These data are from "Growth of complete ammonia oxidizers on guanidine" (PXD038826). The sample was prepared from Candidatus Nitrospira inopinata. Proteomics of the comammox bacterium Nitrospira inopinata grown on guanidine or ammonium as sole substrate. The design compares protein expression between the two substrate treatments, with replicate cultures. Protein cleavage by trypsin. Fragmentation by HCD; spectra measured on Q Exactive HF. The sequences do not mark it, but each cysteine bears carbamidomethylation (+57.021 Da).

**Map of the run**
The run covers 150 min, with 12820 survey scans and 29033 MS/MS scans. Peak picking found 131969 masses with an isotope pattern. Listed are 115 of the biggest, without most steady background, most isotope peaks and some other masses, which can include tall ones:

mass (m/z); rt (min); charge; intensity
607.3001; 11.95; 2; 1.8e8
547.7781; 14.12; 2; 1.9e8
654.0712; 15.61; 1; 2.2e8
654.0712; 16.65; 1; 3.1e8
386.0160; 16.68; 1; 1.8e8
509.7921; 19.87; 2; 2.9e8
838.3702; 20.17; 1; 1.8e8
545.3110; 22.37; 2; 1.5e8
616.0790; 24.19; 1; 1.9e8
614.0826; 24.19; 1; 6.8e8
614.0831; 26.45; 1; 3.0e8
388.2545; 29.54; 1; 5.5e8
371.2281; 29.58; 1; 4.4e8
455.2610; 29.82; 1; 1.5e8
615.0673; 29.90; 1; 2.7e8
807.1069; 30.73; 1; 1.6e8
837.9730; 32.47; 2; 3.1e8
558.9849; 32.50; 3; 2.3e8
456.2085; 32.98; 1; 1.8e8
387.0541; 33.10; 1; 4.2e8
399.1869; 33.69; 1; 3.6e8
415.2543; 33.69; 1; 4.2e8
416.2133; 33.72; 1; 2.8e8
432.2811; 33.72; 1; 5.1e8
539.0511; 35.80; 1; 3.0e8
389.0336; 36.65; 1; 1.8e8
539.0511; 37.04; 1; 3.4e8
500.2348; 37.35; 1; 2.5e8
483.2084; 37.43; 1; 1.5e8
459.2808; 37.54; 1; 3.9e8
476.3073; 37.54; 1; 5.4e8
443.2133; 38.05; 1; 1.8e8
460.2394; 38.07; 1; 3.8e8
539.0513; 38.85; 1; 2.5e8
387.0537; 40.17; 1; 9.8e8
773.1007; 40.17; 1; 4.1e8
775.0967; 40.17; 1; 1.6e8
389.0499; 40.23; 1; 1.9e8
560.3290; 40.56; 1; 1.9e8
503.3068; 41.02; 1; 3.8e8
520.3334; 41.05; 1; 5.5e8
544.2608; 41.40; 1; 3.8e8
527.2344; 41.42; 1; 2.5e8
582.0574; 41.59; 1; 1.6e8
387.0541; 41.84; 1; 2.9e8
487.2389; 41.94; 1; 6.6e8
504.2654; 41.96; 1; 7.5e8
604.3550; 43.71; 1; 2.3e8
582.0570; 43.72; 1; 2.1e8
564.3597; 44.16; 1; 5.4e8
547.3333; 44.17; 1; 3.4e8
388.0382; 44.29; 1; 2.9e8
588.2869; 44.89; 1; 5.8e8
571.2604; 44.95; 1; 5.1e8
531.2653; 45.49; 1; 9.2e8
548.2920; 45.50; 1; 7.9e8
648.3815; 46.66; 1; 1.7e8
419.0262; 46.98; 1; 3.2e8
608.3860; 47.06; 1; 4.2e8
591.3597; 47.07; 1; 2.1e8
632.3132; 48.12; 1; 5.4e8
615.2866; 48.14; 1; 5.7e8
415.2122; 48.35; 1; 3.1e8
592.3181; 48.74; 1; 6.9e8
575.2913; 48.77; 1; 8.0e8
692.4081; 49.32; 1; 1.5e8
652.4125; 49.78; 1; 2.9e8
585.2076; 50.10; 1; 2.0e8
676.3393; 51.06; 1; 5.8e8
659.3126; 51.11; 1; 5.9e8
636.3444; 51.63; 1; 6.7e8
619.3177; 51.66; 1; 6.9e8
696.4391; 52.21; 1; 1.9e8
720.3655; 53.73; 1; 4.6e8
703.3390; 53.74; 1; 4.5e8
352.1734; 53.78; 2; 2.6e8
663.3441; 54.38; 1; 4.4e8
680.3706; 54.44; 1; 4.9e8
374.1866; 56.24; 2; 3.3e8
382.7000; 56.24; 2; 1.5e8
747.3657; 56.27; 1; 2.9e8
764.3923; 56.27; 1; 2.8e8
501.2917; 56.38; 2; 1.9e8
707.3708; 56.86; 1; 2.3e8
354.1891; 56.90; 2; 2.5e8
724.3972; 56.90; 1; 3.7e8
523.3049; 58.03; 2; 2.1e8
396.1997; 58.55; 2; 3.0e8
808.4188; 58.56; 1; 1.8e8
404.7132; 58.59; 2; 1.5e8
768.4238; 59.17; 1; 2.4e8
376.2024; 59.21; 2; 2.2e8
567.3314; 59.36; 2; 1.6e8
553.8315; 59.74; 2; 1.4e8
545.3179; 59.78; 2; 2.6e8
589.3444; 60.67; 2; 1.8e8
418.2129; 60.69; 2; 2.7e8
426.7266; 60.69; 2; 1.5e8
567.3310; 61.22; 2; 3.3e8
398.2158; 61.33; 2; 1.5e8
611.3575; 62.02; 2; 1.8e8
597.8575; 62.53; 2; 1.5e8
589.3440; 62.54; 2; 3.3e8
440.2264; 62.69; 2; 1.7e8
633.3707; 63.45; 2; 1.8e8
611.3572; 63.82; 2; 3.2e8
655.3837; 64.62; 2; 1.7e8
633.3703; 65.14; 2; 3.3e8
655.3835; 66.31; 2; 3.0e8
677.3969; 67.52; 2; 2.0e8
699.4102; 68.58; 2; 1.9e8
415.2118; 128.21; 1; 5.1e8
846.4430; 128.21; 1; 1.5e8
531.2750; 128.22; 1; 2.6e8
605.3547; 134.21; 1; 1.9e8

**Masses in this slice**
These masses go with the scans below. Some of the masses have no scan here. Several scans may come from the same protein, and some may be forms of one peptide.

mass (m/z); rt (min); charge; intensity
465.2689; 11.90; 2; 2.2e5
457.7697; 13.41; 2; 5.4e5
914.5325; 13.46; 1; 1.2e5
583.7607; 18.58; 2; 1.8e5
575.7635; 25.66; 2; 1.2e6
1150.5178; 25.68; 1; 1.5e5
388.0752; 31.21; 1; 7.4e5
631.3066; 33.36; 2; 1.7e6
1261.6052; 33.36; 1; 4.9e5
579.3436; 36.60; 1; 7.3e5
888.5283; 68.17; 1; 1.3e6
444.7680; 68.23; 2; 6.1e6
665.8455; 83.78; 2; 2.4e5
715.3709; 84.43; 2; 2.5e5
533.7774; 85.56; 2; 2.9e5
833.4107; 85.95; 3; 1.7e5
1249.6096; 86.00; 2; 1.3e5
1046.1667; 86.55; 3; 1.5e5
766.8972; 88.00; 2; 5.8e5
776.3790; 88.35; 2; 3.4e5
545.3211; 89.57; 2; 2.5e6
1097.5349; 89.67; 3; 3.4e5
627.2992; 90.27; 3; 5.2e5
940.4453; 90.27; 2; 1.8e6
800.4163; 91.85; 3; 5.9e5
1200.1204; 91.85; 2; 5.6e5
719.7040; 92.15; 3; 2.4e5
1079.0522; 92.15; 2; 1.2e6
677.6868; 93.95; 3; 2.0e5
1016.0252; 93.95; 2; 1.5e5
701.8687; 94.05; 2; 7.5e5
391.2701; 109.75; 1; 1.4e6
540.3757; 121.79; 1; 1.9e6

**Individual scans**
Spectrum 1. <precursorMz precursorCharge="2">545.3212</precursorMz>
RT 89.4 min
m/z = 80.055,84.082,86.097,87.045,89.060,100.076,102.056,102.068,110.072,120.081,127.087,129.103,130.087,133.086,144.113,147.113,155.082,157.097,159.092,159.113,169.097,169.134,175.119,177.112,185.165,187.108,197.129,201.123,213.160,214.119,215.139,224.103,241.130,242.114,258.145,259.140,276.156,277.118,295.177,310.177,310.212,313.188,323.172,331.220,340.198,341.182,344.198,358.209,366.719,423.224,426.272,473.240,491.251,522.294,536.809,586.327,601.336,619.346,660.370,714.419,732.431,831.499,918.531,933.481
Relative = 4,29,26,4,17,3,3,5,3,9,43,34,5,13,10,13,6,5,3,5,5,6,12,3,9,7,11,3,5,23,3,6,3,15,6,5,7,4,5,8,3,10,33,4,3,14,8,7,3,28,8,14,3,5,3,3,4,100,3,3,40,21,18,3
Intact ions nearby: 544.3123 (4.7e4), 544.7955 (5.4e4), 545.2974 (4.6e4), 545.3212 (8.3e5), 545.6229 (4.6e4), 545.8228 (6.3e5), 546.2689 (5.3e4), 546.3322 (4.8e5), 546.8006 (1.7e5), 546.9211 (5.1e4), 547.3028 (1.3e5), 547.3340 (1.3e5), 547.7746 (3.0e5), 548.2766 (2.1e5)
Interpreted peaks: 147.113 (y1 +K), 276.156 (y2 +E), 423.224 (y3 +F), 522.294 (y4 +V), 619.346 (y5 +P), 310.177 (y5++), 732.431 (y6 +L), 366.719 (y6++), 831.499 (y7 +V), 918.531 (y8 +S), 259.140 (b2 +K(carb)S), 358.209 (b3 +V), 129.103 (y1-H2O), 130.087 (y1-NH3), 258.145 (y2-H2O), 601.336 (y5-H2O), 714.419 (y6-H2O), 241.130 (b2-H2O), 242.114 (b2-NH3), 340.198 (b3-H2O), 341.182 (b3-NH3), 144.113 (a1), 536.809 (precursor-NH3++), 159.113 (int. SV-CO), 169.097 (int. SV-H2O), 169.134 (int. PV-CO), 185.165 (int. VL-CO), 187.108 (int. SV), 197.129 (int. PV), 213.160 (int. VL), 277.118 (int. FE), 310.212 (int. VLP), 344.198 (int. PVF), 473.240 (int. PVFE), 84.082 (immonium K-NH3), 86.097 (immonium L/I), 102.056 (immonium E), 120.081 (immonium F)
Peptide call: K(carb)SVLPVFEK
Estimated probability: 0.65
Other candidates: (carb)-KSVLPVFEK 0.25
Localization is not certain.

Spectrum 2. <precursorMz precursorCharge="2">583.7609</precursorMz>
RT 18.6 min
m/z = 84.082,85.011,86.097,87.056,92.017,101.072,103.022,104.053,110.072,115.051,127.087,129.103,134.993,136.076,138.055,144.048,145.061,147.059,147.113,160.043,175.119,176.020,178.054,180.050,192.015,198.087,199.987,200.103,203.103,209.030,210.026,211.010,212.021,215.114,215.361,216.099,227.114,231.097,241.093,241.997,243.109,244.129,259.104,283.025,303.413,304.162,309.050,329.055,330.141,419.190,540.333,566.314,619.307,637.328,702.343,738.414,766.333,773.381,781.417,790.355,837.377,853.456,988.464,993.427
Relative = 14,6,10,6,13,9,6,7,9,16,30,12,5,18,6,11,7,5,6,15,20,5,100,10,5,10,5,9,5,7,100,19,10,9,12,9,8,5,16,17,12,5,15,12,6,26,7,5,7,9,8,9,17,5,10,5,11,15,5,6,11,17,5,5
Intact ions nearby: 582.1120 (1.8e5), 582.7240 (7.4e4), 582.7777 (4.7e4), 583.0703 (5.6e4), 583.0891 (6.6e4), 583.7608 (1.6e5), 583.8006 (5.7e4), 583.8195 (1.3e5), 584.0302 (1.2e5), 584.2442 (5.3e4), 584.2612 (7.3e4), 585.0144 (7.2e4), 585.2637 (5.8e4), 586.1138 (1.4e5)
Interpreted peaks: 175.119 (y1 +R), 304.162 (y2 +E), 419.190 (y3 +D), 619.307 (y5 +TV), 766.333 (y6 +M(ox)), 837.377 (y7 +A), 115.051 (b1 +(carb)-A), 259.104 (b3 +SG), 330.141 (b4 +A), 702.343 (y6-CH4SO), 773.381 (y7-CH4SO), 241.093 (b3-H2O), 87.056 (a1), 104.053 (immonium M)
Peptide call: (carb)-ASGAAM(ox)TVDER
Estimated probability: 0.85

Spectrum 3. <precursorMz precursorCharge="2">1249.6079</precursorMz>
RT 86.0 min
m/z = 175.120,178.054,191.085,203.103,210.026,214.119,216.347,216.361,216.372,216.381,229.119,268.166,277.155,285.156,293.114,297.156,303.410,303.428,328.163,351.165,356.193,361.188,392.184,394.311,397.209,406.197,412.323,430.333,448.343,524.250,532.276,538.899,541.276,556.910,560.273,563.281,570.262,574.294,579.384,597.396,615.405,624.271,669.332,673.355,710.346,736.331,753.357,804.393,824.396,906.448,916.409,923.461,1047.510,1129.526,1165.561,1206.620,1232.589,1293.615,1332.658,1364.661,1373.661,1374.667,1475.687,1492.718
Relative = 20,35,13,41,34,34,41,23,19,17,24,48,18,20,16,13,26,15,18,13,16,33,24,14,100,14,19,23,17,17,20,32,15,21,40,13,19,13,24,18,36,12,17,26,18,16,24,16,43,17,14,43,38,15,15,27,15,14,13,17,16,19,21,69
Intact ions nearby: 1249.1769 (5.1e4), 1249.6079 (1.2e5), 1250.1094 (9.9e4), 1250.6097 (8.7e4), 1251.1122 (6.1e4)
Interpreted peaks: 203.103 (y2 +SP), 214.119 (b2 +NV), 361.188 (b3 +F), 524.250 (b4 +Y), 753.357 (b7 +TGA), 824.396 (b8 +A), 923.461 (b9 +V), 1165.561 (b11 +NQ), 1293.615 (b12 +Q), 1364.661 (b13 +A), 1492.718 (b14 +Q), 736.331 (b7-NH3), 1475.687 (b14-NH3), 268.166 (int. PAV), 285.156 (int. AVN), 297.156 (int. AQP), 328.163 (int. QQA), 356.193 (int. AAVN), 392.184 (int. VEY), 397.209 (int. PAVE), 406.197 (int. EYL), 560.273 (int. PAVEY), 673.355 (int. PAVEYL)
Peptide call: NVFYTGAAVNQQAQPAVEYLMSP
Estimated probability: 0.99

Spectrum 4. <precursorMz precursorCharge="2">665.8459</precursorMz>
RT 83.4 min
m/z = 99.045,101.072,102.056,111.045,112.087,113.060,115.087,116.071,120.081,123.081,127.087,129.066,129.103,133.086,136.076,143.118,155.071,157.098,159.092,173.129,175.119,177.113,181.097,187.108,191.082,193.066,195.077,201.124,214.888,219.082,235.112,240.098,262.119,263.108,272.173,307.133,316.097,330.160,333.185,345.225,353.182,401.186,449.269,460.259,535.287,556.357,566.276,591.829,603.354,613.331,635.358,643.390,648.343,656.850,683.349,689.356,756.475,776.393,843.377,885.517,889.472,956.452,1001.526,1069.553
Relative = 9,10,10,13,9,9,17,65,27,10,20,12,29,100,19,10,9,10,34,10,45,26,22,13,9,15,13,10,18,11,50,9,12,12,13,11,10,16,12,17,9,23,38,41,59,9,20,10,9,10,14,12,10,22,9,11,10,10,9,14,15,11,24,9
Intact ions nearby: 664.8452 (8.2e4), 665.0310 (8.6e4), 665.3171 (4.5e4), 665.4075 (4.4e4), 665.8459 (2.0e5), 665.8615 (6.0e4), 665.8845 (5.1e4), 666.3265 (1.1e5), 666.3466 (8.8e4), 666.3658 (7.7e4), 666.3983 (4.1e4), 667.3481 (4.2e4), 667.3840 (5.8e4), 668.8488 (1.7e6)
Interpreted peaks: 175.119 (y1 +R), 1001.526 (y9), 330.160 (b2 +(ac)-MR), 843.377 (b7), 956.452 (b8 +L), 102.056 (immonium E), 112.087 (immonium R-NH3)
Peptide call: (ac)-MRPEEGTLISR
Estimated probability: 0.55

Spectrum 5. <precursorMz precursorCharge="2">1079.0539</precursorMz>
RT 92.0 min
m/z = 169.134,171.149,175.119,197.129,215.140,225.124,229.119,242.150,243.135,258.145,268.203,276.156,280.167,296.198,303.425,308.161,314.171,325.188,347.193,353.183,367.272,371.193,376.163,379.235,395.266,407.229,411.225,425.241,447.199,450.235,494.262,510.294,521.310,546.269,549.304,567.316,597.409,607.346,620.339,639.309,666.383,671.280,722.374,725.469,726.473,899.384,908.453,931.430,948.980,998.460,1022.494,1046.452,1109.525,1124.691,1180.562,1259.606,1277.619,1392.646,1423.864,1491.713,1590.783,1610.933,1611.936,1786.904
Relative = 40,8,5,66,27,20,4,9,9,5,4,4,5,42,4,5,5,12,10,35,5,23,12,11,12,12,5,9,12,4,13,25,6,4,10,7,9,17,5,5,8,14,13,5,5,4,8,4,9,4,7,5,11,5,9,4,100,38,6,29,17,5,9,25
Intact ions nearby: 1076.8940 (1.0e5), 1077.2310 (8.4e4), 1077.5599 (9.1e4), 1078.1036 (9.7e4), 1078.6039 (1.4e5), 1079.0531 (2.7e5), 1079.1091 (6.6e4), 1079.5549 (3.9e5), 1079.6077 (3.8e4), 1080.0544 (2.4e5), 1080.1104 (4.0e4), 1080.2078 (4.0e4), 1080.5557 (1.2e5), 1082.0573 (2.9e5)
Interpreted peaks: 276.156 (y2 +EK), 347.193 (y3 +A), 494.262 (y4 +F), 607.346 (y5 +L), 722.374 (y6 +D), 908.453 (y7 +W), 1022.494 (y8 +N), 1109.525 (y9 +S), 1180.562 (y10 +A), 1277.619 (y11 +P), 639.309 (y11++), 1392.646 (y12 +D), 1491.713 (y13 +V), 1590.783 (y14 +V), 1786.904 (y16 +PV), 243.135 (b2 +EI), 371.193 (b3 +Q), 567.316 (b5 +PV), 666.383 (b6 +V), 258.145 (y2-H2O), 1259.606 (y11-H2O), 948.980 (y17-H2O++), 225.124 (b2-H2O), 353.183 (b3-H2O), 450.235 (b4-H2O), 549.304 (b5-H2O), 215.140 (a2), 169.134 (int. PV-CO), 197.129 (int. PV), 229.119 (int. DL), 242.150 (int. IQ), 296.198 (int. PVV), 314.171 (int. VVD), 325.188 (int. QPV), 395.266 (int. PVVV), 411.225 (int. VVDP), 510.294 (int. PVVVD), 671.280 (int. PASNWD)
Peptide call: EIQPVVVDPASNWDLFAEK
Estimated probability: 0.99

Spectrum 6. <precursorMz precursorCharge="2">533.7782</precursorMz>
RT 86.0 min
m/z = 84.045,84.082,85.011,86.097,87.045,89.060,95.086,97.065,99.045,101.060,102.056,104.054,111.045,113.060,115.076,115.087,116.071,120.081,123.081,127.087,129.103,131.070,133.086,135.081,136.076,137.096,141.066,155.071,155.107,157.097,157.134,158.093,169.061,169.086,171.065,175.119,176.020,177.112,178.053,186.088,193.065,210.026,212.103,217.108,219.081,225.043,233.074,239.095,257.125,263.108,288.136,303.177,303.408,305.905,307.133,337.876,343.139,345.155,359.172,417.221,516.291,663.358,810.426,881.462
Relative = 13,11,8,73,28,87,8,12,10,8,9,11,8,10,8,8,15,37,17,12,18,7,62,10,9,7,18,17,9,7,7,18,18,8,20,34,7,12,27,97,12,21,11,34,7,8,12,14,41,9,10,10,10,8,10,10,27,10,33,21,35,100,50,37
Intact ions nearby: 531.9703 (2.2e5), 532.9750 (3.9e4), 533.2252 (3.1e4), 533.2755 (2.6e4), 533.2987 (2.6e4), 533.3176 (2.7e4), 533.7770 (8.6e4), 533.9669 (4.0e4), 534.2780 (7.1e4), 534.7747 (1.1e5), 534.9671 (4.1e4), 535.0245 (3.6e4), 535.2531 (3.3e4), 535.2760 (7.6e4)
Interpreted peaks: 175.119 (y1 +R), 303.177 (y2 +Q), 417.221 (y3 +N), 516.291 (y4 +V), 663.358 (y5 +F), 810.426 (y6 +F), 881.462 (y7 +A), 186.088 (b2 +AN), 257.125 (b3 +A), 169.061 (b2-NH3), 158.093 (a2), 84.045 (immonium Q-NH3), 120.081 (immonium F)
Peptide call: ANAFFVNQR
Estimated probability: 0.99

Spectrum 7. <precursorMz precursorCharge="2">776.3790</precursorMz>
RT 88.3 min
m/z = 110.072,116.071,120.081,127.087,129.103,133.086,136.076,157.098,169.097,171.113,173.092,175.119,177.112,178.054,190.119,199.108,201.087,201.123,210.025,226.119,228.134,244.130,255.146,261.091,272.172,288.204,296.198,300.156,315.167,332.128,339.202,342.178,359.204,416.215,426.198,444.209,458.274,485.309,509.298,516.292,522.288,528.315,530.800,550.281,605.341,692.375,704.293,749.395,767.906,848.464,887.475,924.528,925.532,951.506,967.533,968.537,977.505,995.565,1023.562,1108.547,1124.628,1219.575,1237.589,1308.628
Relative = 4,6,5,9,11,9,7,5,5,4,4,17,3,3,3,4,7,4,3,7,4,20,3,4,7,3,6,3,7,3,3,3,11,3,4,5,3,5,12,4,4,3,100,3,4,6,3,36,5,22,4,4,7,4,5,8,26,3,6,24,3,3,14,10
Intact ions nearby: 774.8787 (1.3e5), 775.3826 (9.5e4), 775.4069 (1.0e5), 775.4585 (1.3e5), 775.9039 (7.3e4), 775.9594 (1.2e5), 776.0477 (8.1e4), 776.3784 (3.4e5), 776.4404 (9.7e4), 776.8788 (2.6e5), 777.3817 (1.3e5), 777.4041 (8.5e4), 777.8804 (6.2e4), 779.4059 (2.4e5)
Interpreted peaks: 175.119 (y1 +R), 272.172 (y2 +P), 359.204 (y3 +S), 458.274 (y4 +V), 605.341 (y5 +F), 692.375 (y6 +S), 749.395 (y7 +G), 848.464 (y8 +V), 977.505 (y9 +E), 1108.547 (y10 +M), 1237.589 (y11 +E), 1308.628 (y12 +A), 244.130 (b3 +SGV), 315.167 (b4 +A), 444.209 (b5 +E), 704.293 (b7 +ME), 255.146 (y2-NH3), 342.178 (y3-NH3), 1219.575 (y11-H2O), 226.119 (b3-H2O), 426.198 (b5-H2O), 416.215 (a5), 129.103 (int. GV-CO), 157.098 (int. GV), 171.113 (int. VA), 173.092 (int. AE-CO), 201.087 (int. AE), 228.134 (int. GVA), 261.091 (int. EM), 300.156 (int. VAE), 332.128 (int. AEM), 120.081 (immonium F)
Peptide call: SGVAEMEVGSFVSPR
Estimated probability: 0.99

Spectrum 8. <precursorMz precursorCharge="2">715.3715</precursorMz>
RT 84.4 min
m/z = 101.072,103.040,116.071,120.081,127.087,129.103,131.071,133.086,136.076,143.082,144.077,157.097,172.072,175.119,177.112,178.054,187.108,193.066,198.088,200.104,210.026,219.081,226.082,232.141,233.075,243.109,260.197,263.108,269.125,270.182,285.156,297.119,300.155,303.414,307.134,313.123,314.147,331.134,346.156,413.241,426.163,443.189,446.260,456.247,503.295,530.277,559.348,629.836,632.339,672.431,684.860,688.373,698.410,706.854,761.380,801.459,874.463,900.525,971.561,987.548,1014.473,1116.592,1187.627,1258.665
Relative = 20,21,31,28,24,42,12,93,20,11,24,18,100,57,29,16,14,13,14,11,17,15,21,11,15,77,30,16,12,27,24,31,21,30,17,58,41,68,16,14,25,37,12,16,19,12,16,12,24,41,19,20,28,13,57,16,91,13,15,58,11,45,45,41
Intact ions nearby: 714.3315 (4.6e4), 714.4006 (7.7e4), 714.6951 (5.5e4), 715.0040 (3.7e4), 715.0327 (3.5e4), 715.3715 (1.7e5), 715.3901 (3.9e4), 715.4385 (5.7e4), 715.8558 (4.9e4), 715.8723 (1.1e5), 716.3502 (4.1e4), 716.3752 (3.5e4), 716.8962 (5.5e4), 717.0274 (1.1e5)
Interpreted peaks: 175.119 (y1 +R), 503.295 (y4 +EAK), 632.339 (y5 +E), 761.380 (y6 +E), 874.463 (y7 +L), 987.548 (y8 +I), 1116.592 (y9 +E), 1187.627 (y10 +A), 1258.665 (y11 +A), 629.836 (y11++), 172.072 (b1 +(carb)-Q), 243.109 (b2 +A), 314.147 (b3 +A), 443.189 (b4 +E), 226.082 (b2-NH3), 297.119 (b3-NH3), 426.163 (b4-NH3), 144.077 (a1), 706.854 (precursor-NH3++), 143.082 (int. AA), 101.072 (immonium Q)
Peptide call: (carb)-QAAEILEEEAKR
Estimated probability: 0.90

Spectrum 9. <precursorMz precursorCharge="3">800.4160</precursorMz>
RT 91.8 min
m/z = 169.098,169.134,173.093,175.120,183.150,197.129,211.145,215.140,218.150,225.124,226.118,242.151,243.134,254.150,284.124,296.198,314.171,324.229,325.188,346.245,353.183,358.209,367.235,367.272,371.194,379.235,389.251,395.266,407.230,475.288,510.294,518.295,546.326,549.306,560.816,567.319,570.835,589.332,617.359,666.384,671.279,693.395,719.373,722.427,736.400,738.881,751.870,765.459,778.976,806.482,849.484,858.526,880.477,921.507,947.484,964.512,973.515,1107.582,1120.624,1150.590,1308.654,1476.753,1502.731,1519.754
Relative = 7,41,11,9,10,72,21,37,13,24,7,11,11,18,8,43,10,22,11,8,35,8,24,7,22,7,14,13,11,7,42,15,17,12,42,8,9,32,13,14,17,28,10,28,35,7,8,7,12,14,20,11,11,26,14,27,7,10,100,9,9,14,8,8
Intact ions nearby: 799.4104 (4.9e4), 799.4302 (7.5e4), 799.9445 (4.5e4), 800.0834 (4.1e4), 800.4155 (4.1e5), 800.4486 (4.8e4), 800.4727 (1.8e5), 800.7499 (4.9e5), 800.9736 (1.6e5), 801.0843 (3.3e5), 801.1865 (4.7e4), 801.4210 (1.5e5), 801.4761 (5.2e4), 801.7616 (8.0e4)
Relative to scan 5, this peptide measures about 242.13 Da heavier. Shared peaks include scan 5's b2, b3, b5 and b6. Moved by the same mass: that scan's y2 to 518.295 (y4 here), y3 to 589.332 (y5 here), y4 to 736.400 (y6 here), y5 to 849.484 (y7 here), y6 to 964.512 (y8 here).
Interpreted peaks: 218.150 (y2 +AK), 389.251 (y3 +K(carb)), 518.295 (y4 +E), 589.332 (y5 +A), 736.400 (y6 +F), 849.484 (y7 +L), 964.512 (y8 +D), 1150.590 (y9 +W), 1519.754 (y13), 243.134 (b2 +EI), 371.194 (b3 +Q), 567.319 (b5 +PV), 666.384 (b6 +V), 765.459 (b7 +V), 880.477 (b8 +D), 719.373 (y6-NH3), 947.484 (y8-NH3), 1502.731 (y13-NH3), 751.870 (y13-NH3++), 225.124 (b2-H2O), 353.183 (b3-H2O), 549.306 (b5-H2O), 215.140 (a2), 284.124 (int. DPA), 296.198 (int. PVV), 314.171 (int. VVD), 325.188 (int. QPV), 395.266 (int. PVVV), 510.294 (int. PVVVD), 671.279 (int. PASNWD)
Peptide call: EIQPVVVDPASNWDLFAEK(carb)AK
Estimated probability: 0.90

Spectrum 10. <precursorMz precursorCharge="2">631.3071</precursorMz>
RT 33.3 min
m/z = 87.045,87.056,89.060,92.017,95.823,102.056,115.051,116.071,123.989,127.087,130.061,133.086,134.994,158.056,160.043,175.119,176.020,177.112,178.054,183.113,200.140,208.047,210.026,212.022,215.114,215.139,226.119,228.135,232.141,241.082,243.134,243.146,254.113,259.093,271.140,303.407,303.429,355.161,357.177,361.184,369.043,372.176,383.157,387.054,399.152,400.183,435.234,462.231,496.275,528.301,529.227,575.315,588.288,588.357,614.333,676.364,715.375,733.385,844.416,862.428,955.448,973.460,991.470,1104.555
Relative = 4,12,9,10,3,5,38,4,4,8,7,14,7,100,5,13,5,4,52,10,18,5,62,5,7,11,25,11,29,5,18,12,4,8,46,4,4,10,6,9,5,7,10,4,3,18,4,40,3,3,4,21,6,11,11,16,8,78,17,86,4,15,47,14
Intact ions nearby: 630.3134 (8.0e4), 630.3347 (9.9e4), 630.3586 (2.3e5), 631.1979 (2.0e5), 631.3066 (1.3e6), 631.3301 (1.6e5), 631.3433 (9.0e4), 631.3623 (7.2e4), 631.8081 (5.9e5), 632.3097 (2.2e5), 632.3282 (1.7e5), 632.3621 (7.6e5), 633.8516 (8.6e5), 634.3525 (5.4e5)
Interpreted peaks: 175.119 (y1 +R), 232.141 (y2 +G), 361.184 (y3 +E), 462.231 (y4 +T), 575.315 (y5 +I), 676.364 (y6 +T), 733.385 (y7 +G), 862.428 (y8 +E), 991.470 (y9 +E), 1104.555 (y10 +L), 158.056 (b1 +(carb)-N), 271.140 (b2 +L), 400.183 (b3 +E), 529.227 (b4 +E), 215.114 (y2-NH3), 715.375 (y7-H2O), 844.416 (y8-H2O), 973.460 (y9-H2O), 254.113 (b2-NH3), 383.157 (b3-NH3), 130.061 (a1), 243.146 (a2), 215.139 (int. TI), 241.082 (int. EE-H2O), 243.134 (int. LE), 259.093 (int. EE), 372.176 (int. LEE), 87.056 (immonium N), 102.056 (immonium E)
Peptide call: (carb)-NLEEGTITEGR
Estimated probability: 0.85

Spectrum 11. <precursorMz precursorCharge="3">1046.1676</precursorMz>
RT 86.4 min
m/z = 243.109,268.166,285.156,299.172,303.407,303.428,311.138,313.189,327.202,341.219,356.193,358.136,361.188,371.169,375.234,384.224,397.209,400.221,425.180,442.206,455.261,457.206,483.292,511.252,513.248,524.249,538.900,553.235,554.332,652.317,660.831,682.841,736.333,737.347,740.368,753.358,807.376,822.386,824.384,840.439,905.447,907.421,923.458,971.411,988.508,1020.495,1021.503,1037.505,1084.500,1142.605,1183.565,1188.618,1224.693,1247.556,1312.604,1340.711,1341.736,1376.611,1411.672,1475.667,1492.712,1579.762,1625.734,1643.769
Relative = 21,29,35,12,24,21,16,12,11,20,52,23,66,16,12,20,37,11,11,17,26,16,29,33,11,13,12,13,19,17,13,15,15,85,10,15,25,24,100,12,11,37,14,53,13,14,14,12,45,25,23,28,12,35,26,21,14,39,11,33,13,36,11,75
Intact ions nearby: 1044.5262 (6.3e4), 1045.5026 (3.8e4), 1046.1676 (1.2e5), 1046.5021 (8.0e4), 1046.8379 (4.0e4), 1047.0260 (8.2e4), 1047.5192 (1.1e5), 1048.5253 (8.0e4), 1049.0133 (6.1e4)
Interpreted peaks: 397.209 (y3 +SYK), 511.252 (y5 +GG), 737.347 (y7 +PE), 971.411 (y9 +M(ox)S), 1084.500 (y10 +L), 1247.556 (y11 +Y), 1376.611 (y12 +E), 1475.667 (y13 +V), 1643.769 (y15 +PA), 822.386 (y15++), 361.188 (b3 +NVF), 524.249 (b4 +Y), 753.358 (b7 +TGA), 824.384 (b8 +A), 923.458 (b9 +V), 1037.505 (b10 +N), 1492.712 (b14), 907.421 (y9-CH4SO), 1312.604 (y12-CH4SO), 1411.672 (y13-CH4SO), 1579.762 (y15-CH4SO), 1625.734 (y15-H2O), 1183.565 (y22-NH3++), 736.333 (b7-NH3), 807.376 (b8-NH3), 905.447 (b9-H2O), 1020.495 (b10-NH3), 243.109 (int. NQ), 268.166 (int. PAV), 285.156 (int. AVN), 299.172 (int. GAAV), 311.138 (int. FY), 356.193 (int. AAVN), 371.169 (int. NQQ), 442.206 (int. NQQA), 553.235 (int. EYLM(ox)), 1021.503 (b10-NH3 iso1)
Peptide call: NVFYTGAAVNQQAQPAVEYLM(ox)SPEGGSYK at M+1
Estimated probability: 0.99

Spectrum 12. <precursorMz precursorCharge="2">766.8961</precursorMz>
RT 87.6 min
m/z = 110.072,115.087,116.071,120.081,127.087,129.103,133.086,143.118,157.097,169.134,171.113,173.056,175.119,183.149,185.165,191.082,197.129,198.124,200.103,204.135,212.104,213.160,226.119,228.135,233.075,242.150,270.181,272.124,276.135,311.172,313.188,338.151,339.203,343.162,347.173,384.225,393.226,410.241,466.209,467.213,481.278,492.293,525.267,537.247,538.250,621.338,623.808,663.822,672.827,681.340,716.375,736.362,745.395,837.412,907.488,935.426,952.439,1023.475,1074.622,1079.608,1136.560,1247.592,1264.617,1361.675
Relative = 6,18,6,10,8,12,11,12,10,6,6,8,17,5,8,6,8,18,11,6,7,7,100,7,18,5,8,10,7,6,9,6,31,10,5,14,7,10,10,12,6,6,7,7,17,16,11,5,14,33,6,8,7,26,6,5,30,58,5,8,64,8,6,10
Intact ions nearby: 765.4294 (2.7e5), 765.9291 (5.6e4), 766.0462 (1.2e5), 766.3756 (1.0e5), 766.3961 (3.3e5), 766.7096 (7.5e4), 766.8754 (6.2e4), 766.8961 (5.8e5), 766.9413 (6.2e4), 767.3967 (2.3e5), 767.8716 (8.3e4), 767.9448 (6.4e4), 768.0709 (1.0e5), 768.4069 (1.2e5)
Interpreted peaks: 175.119 (y1 +R), 393.226 (y3 +FA), 492.293 (y4 +V), 621.338 (y5 +E), 736.362 (y6 +D), 837.412 (y7 +T), 952.439 (y8 +D), 1023.475 (y9 +A), 1136.560 (y10 +L), 1264.617 (y11 +Q), 1361.675 (y12 +P), 681.340 (y12++), 171.113 (b2 +AV), 1247.592 (y11-NH3), 623.808 (y11-H2O++), 672.827 (y12-NH3++), 143.118 (a2), 169.134 (int. VP-CO), 197.129 (int. VP), 198.124 (int. PQ-CO), 226.119 (int. PQ), 242.150 (int. QL), 313.188 (int. QLA), 339.203 (int. PQL), 410.241 (int. PQLA), 525.267 (int. PQLAD), 120.081 (immonium F)
Peptide call: AVPQLADTDEVFAR at M+1
Estimated probability: 0.99

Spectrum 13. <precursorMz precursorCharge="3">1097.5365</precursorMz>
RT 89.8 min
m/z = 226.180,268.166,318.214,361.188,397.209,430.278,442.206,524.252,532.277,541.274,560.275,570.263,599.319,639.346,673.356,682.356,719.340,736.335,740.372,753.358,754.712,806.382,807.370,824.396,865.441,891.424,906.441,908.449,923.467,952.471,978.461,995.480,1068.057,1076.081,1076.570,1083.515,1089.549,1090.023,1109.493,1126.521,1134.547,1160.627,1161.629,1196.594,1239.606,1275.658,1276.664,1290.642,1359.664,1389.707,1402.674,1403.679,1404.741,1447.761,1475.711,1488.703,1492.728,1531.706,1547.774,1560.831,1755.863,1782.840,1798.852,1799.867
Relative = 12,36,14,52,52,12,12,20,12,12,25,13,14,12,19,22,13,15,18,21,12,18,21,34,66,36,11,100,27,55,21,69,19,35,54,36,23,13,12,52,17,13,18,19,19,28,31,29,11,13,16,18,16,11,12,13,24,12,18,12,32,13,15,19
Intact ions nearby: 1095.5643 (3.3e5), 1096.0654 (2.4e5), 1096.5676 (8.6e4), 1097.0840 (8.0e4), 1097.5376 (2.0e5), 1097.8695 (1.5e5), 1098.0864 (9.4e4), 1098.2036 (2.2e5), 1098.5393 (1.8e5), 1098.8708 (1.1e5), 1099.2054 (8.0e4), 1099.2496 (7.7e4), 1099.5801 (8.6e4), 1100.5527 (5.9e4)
Interpreted peaks: 318.214 (y2 +K(carb)K), 682.356 (y6), 908.449 (y8 +PE), 995.480 (y9 +S), 1126.521 (y10 +M), 1239.606 (y11 +L), 1402.674 (y12 +Y), 1531.706 (y13 +E), 361.188 (b3 +NVF), 524.252 (b4 +Y), 753.358 (b7 +TGA), 824.396 (b8 +A), 923.467 (b9 +V), 1492.728 (b14), 891.424 (y8-NH3), 978.461 (y9-NH3), 1109.493 (y10-NH3), 736.335 (b7-NH3), 806.382 (b8-H2O), 807.370 (b8-NH3), 906.441 (b9-NH3), 268.166 (int. PAV), 397.209 (int. PAVE), 442.206 (int. NQQA), 560.275 (int. PAVEY), 673.356 (int. PAVEYL), 1403.679 (y12 iso1)
Peptide call: NVFYTGAAVNQQAQPAVEYLMSPEGGSYK(carb)K
Estimated probability: 0.40

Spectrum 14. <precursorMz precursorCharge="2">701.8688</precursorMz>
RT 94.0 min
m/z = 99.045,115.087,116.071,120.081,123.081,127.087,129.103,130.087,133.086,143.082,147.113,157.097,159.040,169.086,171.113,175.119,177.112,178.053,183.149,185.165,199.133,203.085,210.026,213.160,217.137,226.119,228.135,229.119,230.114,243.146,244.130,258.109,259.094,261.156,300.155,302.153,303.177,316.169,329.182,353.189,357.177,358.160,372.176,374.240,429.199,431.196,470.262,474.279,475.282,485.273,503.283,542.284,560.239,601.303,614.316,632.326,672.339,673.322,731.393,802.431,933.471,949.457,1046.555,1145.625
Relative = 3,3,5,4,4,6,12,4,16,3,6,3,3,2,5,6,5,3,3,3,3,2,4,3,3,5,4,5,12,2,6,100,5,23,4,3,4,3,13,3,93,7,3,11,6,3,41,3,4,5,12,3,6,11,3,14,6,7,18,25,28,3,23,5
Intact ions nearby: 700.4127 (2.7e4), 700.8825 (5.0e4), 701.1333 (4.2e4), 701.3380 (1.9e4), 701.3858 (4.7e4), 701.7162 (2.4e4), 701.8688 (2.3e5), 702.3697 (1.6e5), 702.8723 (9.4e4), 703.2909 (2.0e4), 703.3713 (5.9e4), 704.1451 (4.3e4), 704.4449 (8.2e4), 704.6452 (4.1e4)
Interpreted peaks: 147.113 (y1 +K), 261.156 (y2 +N), 374.240 (y3 +I), 503.283 (y4 +E), 632.326 (y5 +E), 731.393 (y6 +V), 802.431 (y7 +A), 933.471 (y8 +M), 1046.555 (y9 +L), 1145.625 (y10 +V), 159.040 (b1 +(carb)-D), 258.109 (b2 +V), 357.177 (b3 +V), 470.262 (b4 +L), 601.303 (b5 +M), 672.339 (b6 +A), 129.103 (y1-H2O), 130.087 (y1-NH3), 243.146 (y2-H2O), 244.130 (y2-NH3), 485.273 (y4-H2O), 614.316 (y5-H2O), 230.114 (a2), 329.182 (a3), 171.113 (int. AV), 185.165 (int. VL-CO), 203.085 (int. MA), 213.160 (int. VL), 228.135 (int. IN), 229.119 (int. VE), 259.094 (int. EE), 300.155 (int. AVE), 302.153 (int. MAV), 316.169 (int. LMA), 358.160 (int. VEE), 372.176 (int. EEI), 429.199 (int. AVEE), 431.196 (int. MAVE)
Peptide call: (carb)-DVVLMAVEEINK
Estimated probability: 0.90

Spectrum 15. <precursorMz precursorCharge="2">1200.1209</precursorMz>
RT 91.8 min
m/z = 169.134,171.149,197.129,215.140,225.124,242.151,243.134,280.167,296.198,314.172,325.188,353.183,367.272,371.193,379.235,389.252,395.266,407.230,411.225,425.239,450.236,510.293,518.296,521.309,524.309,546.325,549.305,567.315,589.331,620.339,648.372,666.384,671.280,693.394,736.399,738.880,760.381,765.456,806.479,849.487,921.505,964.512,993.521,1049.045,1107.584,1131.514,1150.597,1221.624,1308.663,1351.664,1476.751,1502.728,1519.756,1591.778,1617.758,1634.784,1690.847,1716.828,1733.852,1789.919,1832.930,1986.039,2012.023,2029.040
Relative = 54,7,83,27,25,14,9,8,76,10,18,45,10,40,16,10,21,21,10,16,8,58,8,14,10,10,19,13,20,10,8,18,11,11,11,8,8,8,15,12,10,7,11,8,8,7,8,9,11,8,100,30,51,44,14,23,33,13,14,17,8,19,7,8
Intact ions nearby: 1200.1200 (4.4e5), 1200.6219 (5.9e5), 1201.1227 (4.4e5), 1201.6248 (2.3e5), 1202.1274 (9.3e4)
Same neutral mass as scan 9, in a different charge state and at about the same time. Recurring here: scan 9's y3, y4, y5, y6, y7, y8, y9 and y13.
Interpreted peaks: 389.252 (y3 +K(carb)AK), 518.296 (y4 +E), 589.331 (y5 +A), 736.399 (y6 +F), 849.487 (y7 +L), 964.512 (y8 +D), 1150.597 (y9 +W), 1351.664 (y11 +SN), 1519.756 (y13 +PA), 760.381 (y13++), 1634.784 (y14 +D), 1733.852 (y15 +V), 1832.930 (y16 +V), 2029.040 (y18 +PV), 243.134 (b2 +EI), 371.193 (b3 +Q), 567.315 (b5 +PV), 666.384 (b6 +V), 765.456 (b7 +V), 1502.728 (y13-NH3), 1617.758 (y14-NH3), 1716.828 (y15-NH3), 2012.023 (y18-NH3), 225.124 (b2-H2O), 353.183 (b3-H2O), 450.236 (b4-H2O), 549.305 (b5-H2O), 648.372 (b6-H2O), 215.140 (a2), 296.198 (int. PVV), 314.172 (int. VVD), 325.188 (int. QPV), 395.266 (int. PVVV), 411.225 (int. VVDP), 510.293 (int. PVVVD), 671.280 (int. PASNWD)
Peptide call: EIQPVVVDPASNWDLFAEK(carb)AK
Estimated probability: 0.90

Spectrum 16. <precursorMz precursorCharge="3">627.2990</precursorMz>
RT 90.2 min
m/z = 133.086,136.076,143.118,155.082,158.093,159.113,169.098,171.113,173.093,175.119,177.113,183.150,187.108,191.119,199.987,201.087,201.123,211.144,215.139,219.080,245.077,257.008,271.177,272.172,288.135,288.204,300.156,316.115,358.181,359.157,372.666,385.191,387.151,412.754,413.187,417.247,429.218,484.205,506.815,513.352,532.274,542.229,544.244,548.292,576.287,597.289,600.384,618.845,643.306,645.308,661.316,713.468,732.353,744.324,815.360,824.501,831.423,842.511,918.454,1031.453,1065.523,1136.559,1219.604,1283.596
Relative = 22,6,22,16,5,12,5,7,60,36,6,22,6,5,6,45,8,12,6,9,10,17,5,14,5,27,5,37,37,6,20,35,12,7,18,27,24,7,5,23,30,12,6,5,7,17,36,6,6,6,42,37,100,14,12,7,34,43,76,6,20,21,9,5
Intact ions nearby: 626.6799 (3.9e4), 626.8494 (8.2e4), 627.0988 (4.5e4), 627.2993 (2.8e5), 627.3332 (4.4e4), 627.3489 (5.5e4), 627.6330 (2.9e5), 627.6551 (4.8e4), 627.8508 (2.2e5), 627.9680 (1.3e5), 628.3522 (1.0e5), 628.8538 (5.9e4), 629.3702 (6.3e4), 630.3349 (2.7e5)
Interpreted peaks: 175.119 (y1 +R), 288.204 (y2 +L), 417.247 (y3 +E), 532.274 (y4 +D), 661.316 (y5 +E), 732.353 (y6 +A), 831.423 (y7 +V), 918.454 (y8 +S), 1065.523 (y9 +F), 1136.559 (y10 +A), 1283.596 (y11 +M(ox)), 201.087 (b2 +AE), 316.115 (b3 +D), 387.151 (b4 +A), 484.205 (b5 +P), 597.289 (b6 +I), 744.324 (b7 +M(ox)), 815.360 (b8 +A), 158.093 (y1-NH3), 271.177 (y2-NH3), 643.306 (y5-H2O), 1219.604 (y11-CH4SO), 1031.453 (b10-H2O), 173.093 (a2), 359.157 (a4), 143.118 (int. VA-CO), 159.113 (int. SV-CO), 169.098 (int. AP), 171.113 (int. VA), 183.150 (int. PI-CO), 187.108 (int. SV), 211.144 (int. PI), 219.080 (int. M(ox)A), 245.077 (int. ED), 300.156 (int. VAE), 358.181 (int. PIM(ox)), 429.218 (int. APIM(ox)), 576.287 (int. PIM(ox)AF)
Peptide call: AEDAPIM(ox)AFSVAEDELR
Estimated probability: 0.99

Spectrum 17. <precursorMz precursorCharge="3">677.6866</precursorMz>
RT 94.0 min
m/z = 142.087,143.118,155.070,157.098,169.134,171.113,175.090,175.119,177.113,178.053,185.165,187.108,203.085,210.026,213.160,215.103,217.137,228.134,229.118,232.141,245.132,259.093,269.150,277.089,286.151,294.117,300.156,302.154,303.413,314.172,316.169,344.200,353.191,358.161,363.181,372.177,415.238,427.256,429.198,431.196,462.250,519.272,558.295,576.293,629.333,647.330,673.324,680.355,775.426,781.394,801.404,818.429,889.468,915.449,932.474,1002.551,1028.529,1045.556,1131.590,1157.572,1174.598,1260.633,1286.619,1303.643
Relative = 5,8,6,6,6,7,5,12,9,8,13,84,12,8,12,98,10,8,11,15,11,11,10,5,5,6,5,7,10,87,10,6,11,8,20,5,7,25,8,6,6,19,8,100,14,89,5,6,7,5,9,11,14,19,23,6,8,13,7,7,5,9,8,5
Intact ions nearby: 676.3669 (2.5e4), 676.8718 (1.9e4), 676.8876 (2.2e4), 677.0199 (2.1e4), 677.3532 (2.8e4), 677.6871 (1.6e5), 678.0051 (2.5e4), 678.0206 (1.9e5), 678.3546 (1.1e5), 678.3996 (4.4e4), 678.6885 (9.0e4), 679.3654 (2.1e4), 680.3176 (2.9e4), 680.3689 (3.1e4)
Interpreted peaks: 175.119 (y1 +R), 232.141 (y2 +G), 363.181 (y3 +M), 462.250 (y4 +V), 519.272 (y5 +G), 576.293 (y6 +G), 647.330 (y7 +A), 818.429 (y8 +K(carb)), 932.474 (y9 +N), 1045.556 (y10 +I), 1174.598 (y11 +E), 1303.643 (y12 +E), 215.103 (b2 +DV), 314.172 (b3 +V), 427.256 (b4 +L), 558.295 (b5 +M), 629.333 (b6 +A), 801.404 (y8-NH3), 915.449 (y9-NH3), 1028.529 (y10-NH3), 1157.572 (y11-NH3), 1286.619 (y12-NH3), 187.108 (a2), 143.118 (int. AV-CO), 157.098 (int. GV), 171.113 (int. AV), 175.090 (int. MA-CO), 185.165 (int. VL-CO), 203.085 (int. MA), 213.160 (int. VL), 217.137 (int. LM-CO), 228.134 (int. IN), 229.118 (int. VE), 245.132 (int. LM), 259.093 (int. EE), 286.151 (int. NK(carb)), 300.156 (int. AVE), 302.154 (int. MAV), 316.169 (int. LMA), 344.200 (int. VLM), 358.161 (int. VEE), 372.177 (int. EEI), 415.238 (int. VLMA), 429.198 (int. AVEE), 431.196 (int. MAVE)
Peptide call: DVVLMAVEEINK(carb)AGGVMGR
Estimated probability: 0.90

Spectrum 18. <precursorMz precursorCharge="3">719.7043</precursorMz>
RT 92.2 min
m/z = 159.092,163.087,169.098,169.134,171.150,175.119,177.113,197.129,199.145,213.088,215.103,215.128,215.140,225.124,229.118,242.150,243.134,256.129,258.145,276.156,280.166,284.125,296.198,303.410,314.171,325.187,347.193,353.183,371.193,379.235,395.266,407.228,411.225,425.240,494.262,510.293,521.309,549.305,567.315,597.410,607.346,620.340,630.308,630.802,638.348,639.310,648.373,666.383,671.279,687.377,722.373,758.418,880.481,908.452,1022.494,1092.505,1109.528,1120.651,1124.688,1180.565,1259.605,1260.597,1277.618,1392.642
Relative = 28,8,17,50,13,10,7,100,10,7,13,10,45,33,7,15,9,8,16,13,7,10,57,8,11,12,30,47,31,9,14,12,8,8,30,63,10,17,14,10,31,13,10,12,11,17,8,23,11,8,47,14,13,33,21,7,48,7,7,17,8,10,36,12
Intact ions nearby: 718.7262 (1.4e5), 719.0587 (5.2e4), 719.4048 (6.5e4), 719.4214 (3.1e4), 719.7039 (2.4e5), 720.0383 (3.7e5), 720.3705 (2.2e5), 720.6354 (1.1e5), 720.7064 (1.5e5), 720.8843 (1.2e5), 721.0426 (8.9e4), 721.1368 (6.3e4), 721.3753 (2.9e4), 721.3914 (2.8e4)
The same neutral mass as scan 5, at another charge and at about the same time. Recurring here: scan 5's y6, y7, y8, y9, y10, y11, y11++ and y12.
Interpreted peaks: 276.156 (y2 +EK), 347.193 (y3 +A), 494.262 (y4 +F), 607.346 (y5 +L), 722.373 (y6 +D), 908.452 (y7 +W), 1022.494 (y8 +N), 1109.528 (y9 +S), 1180.565 (y10 +A), 1277.618 (y11 +P), 639.310 (y11++), 1392.642 (y12 +D), 243.134 (b2 +EI), 371.193 (b3 +Q), 567.315 (b5 +PV), 666.383 (b6 +V), 880.481 (b8 +VD), 258.145 (y2-H2O), 1092.505 (y9-NH3), 1259.605 (y11-H2O), 1260.597 (y11-NH3), 630.308 (y11-H2O++), 630.802 (y11-NH3++), 225.124 (b2-H2O), 353.183 (b3-H2O), 549.305 (b5-H2O), 648.373 (b6-H2O), 215.140 (a2), 169.098 (int. PA), 169.134 (int. PV-CO), 171.150 (int. VV-CO), 197.129 (int. PV), 199.145 (int. VV), 213.088 (int. DP), 215.103 (int. VD), 229.118 (int. DL), 242.150 (int. IQ), 256.129 (int. PAS), 284.125 (int. DPA), 296.198 (int. PVV), 314.171 (int. VVD), 325.187 (int. QPV), 395.266 (int. PVVV), 411.225 (int. VVDP), 510.293 (int. PVVVD), 671.279 (int. PASNWD), 159.092 (immonium W)
Peptide call: EIQPVVVDPASNWDLFAEK
Estimated probability: 0.99

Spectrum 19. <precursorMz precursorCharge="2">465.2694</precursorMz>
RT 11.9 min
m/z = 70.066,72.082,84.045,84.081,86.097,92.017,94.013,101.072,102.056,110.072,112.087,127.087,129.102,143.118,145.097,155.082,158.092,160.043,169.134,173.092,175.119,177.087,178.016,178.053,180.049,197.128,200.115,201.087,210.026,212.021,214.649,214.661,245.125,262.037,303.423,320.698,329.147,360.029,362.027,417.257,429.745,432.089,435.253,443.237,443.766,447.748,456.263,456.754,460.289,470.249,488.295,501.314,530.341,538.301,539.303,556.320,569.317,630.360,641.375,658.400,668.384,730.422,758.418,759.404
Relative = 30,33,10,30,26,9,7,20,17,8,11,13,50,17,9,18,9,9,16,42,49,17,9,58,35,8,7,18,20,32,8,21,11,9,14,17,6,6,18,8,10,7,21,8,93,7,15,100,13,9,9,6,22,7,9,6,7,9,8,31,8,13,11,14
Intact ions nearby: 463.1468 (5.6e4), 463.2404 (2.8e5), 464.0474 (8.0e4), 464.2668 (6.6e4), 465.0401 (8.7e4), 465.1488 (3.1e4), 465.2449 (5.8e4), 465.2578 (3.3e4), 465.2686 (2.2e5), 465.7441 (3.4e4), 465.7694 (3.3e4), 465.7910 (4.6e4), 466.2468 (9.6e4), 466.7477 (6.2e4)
Interpreted peaks: 175.119 (y1 +R), 460.289 (y4 +VVS), 730.422 (y7 +GNV), 200.115 (b1 +(carb)-R), 470.249 (b4 +GNV), 569.317 (b5 +V), 668.384 (b6 +V), 158.092 (y1-NH3), 245.125 (y2-NH3), 456.263 (precursor-H2O++), 456.754 (precursor-NH3++), 72.082 (immonium V), 112.087 (immonium R-NH3)
Peptide call: (carb)-RGNVVVSR
Estimated probability: 0.60

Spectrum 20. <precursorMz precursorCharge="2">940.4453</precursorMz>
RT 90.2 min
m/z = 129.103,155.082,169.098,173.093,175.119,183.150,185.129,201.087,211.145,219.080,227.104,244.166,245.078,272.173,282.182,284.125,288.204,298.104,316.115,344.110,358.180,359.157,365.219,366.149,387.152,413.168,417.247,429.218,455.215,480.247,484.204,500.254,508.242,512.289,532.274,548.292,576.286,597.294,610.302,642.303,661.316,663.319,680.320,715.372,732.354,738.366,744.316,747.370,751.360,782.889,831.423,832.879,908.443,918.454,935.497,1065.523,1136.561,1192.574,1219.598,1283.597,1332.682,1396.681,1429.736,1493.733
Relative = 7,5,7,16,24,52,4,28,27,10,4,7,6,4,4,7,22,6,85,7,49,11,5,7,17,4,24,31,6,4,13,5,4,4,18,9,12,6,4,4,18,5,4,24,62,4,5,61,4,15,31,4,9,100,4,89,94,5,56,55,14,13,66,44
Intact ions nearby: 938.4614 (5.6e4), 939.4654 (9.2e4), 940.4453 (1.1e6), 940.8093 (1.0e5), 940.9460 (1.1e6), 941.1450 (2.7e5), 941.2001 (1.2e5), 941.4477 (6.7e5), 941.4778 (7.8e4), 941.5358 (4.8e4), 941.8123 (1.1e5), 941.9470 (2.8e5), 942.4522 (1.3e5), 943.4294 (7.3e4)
The same neutral mass as scan 16, at another charge and at about the same time. Recurring here: that scan's y4, y5, y6, y7, y8, y9, y10 and y11.
Interpreted peaks: 175.119 (y1 +R), 288.204 (y2 +L), 417.247 (y3 +E), 532.274 (y4 +D), 661.316 (y5 +E), 732.354 (y6 +A), 831.423 (y7 +V), 918.454 (y8 +S), 1065.523 (y9 +F), 1136.561 (y10 +A), 1283.597 (y11 +M(ox)), 642.303 (y11++), 1396.681 (y12 +I), 1493.733 (y13 +P), 747.370 (y13++), 782.889 (y14++ +A), 201.087 (b2 +AE), 316.115 (b3 +D), 387.152 (b4 +A), 484.204 (b5 +P), 597.294 (b6 +I), 1219.598 (y11-CH4SO), 610.302 (y11-CH4SO++), 1332.682 (y12-CH4SO), 1429.736 (y13-CH4SO), 715.372 (y13-CH4SO++), 738.366 (y13-H2O++), 298.104 (b3-H2O), 751.360 (b8-CH4SO), 173.093 (a2), 359.157 (a4), 908.443 (precursor-CH4SO++), 169.098 (int. AP), 183.150 (int. PI-CO), 211.145 (int. PI), 219.080 (int. M(ox)A), 245.078 (int. ED), 282.182 (int. API), 284.125 (int. DAP), 358.180 (int. PIM(ox)), 366.149 (int. M(ox)AF), 413.168 (int. EDAP), 429.218 (int. APIM(ox)), 576.286 (int. PIM(ox)AF), 663.319 (int. PIM(ox)AFS)
Peptide call: AEDAPIM(ox)AFSVAEDELR
Estimated probability: 0.99

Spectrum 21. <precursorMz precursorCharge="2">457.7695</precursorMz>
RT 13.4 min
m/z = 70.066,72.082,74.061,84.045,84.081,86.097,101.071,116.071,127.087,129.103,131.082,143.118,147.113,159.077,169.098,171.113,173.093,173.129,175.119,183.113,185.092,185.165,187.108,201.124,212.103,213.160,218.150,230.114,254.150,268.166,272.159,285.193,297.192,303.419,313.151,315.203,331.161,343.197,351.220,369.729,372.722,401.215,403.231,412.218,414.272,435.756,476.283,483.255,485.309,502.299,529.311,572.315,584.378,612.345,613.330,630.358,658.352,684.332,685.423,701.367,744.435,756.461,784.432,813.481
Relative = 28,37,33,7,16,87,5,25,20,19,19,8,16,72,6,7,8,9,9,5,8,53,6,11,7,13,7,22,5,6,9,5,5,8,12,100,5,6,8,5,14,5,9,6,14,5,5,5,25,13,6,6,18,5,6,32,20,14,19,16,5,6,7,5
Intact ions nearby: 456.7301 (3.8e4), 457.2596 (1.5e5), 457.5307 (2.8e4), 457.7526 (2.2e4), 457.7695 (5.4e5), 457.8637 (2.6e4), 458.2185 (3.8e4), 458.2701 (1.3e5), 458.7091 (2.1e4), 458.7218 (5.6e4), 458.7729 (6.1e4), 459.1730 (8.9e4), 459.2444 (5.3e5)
Interpreted peaks: 147.113 (y1 +K), 218.150 (y2 +A), 315.203 (y3 +P), 414.272 (y4 +V), 485.309 (y5 +A), 584.378 (y6 +V), 685.423 (y7 +T), 756.461 (y8 +A), 813.481 (y9 +G), 159.077 (b2 +TG), 230.114 (b3 +A), 331.161 (b4 +T), 129.103 (y1-H2O), 201.124 (y2-NH3), 297.192 (y3-H2O), 369.729 (y8-H2O++), 212.103 (b3-H2O), 313.151 (b4-H2O), 412.218 (b5-H2O), 483.255 (b6-H2O), 74.061 (a1), 131.082 (a2), 143.118 (int. VA-CO), 169.098 (int. PA), 171.113 (int. VA), 173.093 (int. AT), 254.150 (int. ATV-H2O), 268.166 (int. AVP), 272.159 (int. ATV), 343.197 (int. ATVA), 70.066 (immonium P), 72.082 (immonium V), 84.081 (immonium K-NH3)
Peptide call: TGATVAVPAK
Estimated probability: 0.99

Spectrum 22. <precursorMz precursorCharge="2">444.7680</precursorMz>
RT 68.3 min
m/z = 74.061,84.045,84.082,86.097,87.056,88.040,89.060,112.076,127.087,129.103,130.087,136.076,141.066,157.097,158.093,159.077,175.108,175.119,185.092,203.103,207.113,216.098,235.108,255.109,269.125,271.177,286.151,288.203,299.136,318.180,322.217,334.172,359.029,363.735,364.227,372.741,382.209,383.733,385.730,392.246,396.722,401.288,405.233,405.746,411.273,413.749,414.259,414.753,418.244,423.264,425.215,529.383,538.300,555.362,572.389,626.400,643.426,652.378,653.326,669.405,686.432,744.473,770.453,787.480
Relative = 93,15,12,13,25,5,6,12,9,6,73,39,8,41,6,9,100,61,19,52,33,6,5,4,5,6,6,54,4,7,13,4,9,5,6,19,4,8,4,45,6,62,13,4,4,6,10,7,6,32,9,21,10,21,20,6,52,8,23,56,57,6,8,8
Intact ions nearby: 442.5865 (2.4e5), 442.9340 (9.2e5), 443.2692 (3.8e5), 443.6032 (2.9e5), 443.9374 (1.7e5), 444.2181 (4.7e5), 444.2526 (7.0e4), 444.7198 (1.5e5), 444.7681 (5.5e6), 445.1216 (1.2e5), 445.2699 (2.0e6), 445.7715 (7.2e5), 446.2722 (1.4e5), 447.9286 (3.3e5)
Interpreted peaks: 175.119 (y1 +R), 288.203 (y2 +L), 401.288 (y3 +I), 572.389 (y4 +K(carb)), 686.432 (y5 +N), 787.480 (y6 +T), 203.103 (b2 +TT), 158.093 (y1-NH3), 271.177 (y2-NH3), 555.362 (y4-NH3), 669.405 (y5-NH3), 770.453 (y6-NH3), 385.730 (y6-NH3++), 185.092 (b2-H2O), 299.136 (b3-H2O), 74.061 (a1), 175.108 (a2), 216.098 (int. TN), 286.151 (int. NK(carb)), 86.097 (immonium L/I), 87.056 (immonium N)
Peptide call: TTNK(carb)ILR
Estimated probability: 0.85

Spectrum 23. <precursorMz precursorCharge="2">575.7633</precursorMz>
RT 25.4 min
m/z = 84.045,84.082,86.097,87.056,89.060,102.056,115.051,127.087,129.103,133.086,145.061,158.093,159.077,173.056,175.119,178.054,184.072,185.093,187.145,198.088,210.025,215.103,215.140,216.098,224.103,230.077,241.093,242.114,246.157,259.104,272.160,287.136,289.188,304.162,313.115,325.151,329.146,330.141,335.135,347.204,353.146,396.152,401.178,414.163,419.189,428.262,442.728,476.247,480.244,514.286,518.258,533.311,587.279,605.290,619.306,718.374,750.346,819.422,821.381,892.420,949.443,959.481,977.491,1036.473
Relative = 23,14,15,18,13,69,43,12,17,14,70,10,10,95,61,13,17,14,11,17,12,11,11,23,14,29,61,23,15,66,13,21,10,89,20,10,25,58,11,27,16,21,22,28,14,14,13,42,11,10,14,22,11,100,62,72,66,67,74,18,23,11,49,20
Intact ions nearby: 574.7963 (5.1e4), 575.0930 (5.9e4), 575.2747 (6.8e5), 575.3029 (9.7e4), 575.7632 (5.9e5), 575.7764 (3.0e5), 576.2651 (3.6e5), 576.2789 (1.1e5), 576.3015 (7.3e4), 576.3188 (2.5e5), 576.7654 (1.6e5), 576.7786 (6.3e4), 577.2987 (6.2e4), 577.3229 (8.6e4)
Relative to scan 2, this peptide measures about 16.00 Da lighter. Recurring here: scan 2's b1, b3, b4, y1, y2, y3 and y5. Shifted by that mass: scan 2's y6 to 750.346, y7 to 821.381.
Interpreted peaks: 175.119 (y1 +R), 304.162 (y2 +E), 419.189 (y3 +D), 518.258 (y4 +V), 619.306 (y5 +T), 750.346 (y6 +M), 821.381 (y7 +A), 892.420 (y8 +A), 949.443 (y9 +G), 1036.473 (y10 +S), 115.051 (b1 +(carb)-A), 259.104 (b3 +SG), 330.141 (b4 +A), 401.178 (b5 +A), 158.093 (y1-NH3), 287.136 (y2-NH3), 184.072 (b2-H2O), 241.093 (b3-H2O), 87.056 (a1), 198.088 (int. SGA-H2O), 216.098 (int. SGA), 84.045 (immonium E-H2O), 102.056 (immonium E)
Peptide call: (carb)-ASGAAMTVDER
Estimated probability: 0.90

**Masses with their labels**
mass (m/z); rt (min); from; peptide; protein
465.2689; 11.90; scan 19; (carb)-RGNVVVSR (uncertain); rpsA, if the peptide is right
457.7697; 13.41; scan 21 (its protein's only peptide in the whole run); TGATVAVPAK; ihfB (rests on one peptide)
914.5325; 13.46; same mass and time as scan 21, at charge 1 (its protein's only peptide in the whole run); TGATVAVPAK; ihfB (rests on one peptide)
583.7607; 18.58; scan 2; (carb)-ASGAAM(ox)TVDER; mvaB
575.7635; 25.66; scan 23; (carb)-ASGAAMTVDER; mvaB
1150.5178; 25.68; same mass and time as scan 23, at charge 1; (carb)-ASGAAMTVDER; mvaB
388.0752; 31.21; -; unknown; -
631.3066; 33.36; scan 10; (carb)-NLEEGTITEGR; rpsA
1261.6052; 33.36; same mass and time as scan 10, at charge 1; (carb)-NLEEGTITEGR; rpsA
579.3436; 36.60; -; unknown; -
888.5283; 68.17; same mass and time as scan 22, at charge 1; TTNK(carb)ILR; urtA
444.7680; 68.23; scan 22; TTNK(carb)ILR; urtA
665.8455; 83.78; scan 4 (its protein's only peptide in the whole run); (ac)-MRPEEGTLISR (uncertain); comE, if the peptide is right (rests on one peptide)
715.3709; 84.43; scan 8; (carb)-QAAEILEEEAKR; rpsB
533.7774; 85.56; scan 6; ANAFFVNQR; rpsB
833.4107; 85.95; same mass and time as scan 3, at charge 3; NVFYTGAAVNQQAQPAVEYLMSP; urtA
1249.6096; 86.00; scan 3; NVFYTGAAVNQQAQPAVEYLMSP; urtA
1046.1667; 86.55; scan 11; NVFYTGAAVNQQAQPAVEYLM(ox)SPEGGSYK at M+1; urtA
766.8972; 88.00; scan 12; AVPQLADTDEVFAR at M+1; mvaB
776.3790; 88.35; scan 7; SGVAEMEVGSFVSPR; mvaB
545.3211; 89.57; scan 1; K(carb)SVLPVFEK (site uncertain); urtA
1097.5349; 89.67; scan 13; NVFYTGAAVNQQAQPAVEYLMSPEGGSYK(carb)K (only a guess); urtA, if the peptide is right
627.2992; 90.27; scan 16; AEDAPIM(ox)AFSVAEDELR; urtA
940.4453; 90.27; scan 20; AEDAPIM(ox)AFSVAEDELR; urtA
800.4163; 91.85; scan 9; EIQPVVVDPASNWDLFAEK(carb)AK; urtA
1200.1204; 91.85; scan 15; EIQPVVVDPASNWDLFAEK(carb)AK; urtA
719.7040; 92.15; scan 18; EIQPVVVDPASNWDLFAEK; urtA
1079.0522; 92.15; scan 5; EIQPVVVDPASNWDLFAEK; urtA
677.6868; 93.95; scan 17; DVVLMAVEEINK(carb)AGGVMGR; urtA
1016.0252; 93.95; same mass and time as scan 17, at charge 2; DVVLMAVEEINK(carb)AGGVMGR; urtA
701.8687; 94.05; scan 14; (carb)-DVVLMAVEEINK; urtA
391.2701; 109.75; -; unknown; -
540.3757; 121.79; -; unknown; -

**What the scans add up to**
- Scans 1, 3, 5, 9, 11, 14, 15, 16, 17, 18, 20 and 22: 9 peptides of Urea ABC transporter, urea binding protein UrtA (urtA, A0A0S4KYR4, Candidatus Nitrospira). These scans cover residues 84-123, 144-152, 171-199, 213-219 and 285-301 of its 456 residues. Scan 13 may belong here too.
- Scans 2, 7, 12 and 23: 3 peptides of Hydroxymethylglutaryl-CoA lyase (mvaB, A0A0S4KRW3, Candidatus Nitrospira). These scans cover residues 51-79 and 273-283 of its 322 residues.
- Scans 6 and 8: 2 peptides of Small ribosomal subunit protein uS2 (rpsB, A0A0S4KY60, Candidatus Nitrospira). These scans cover residues 75-95 of its 257 residues.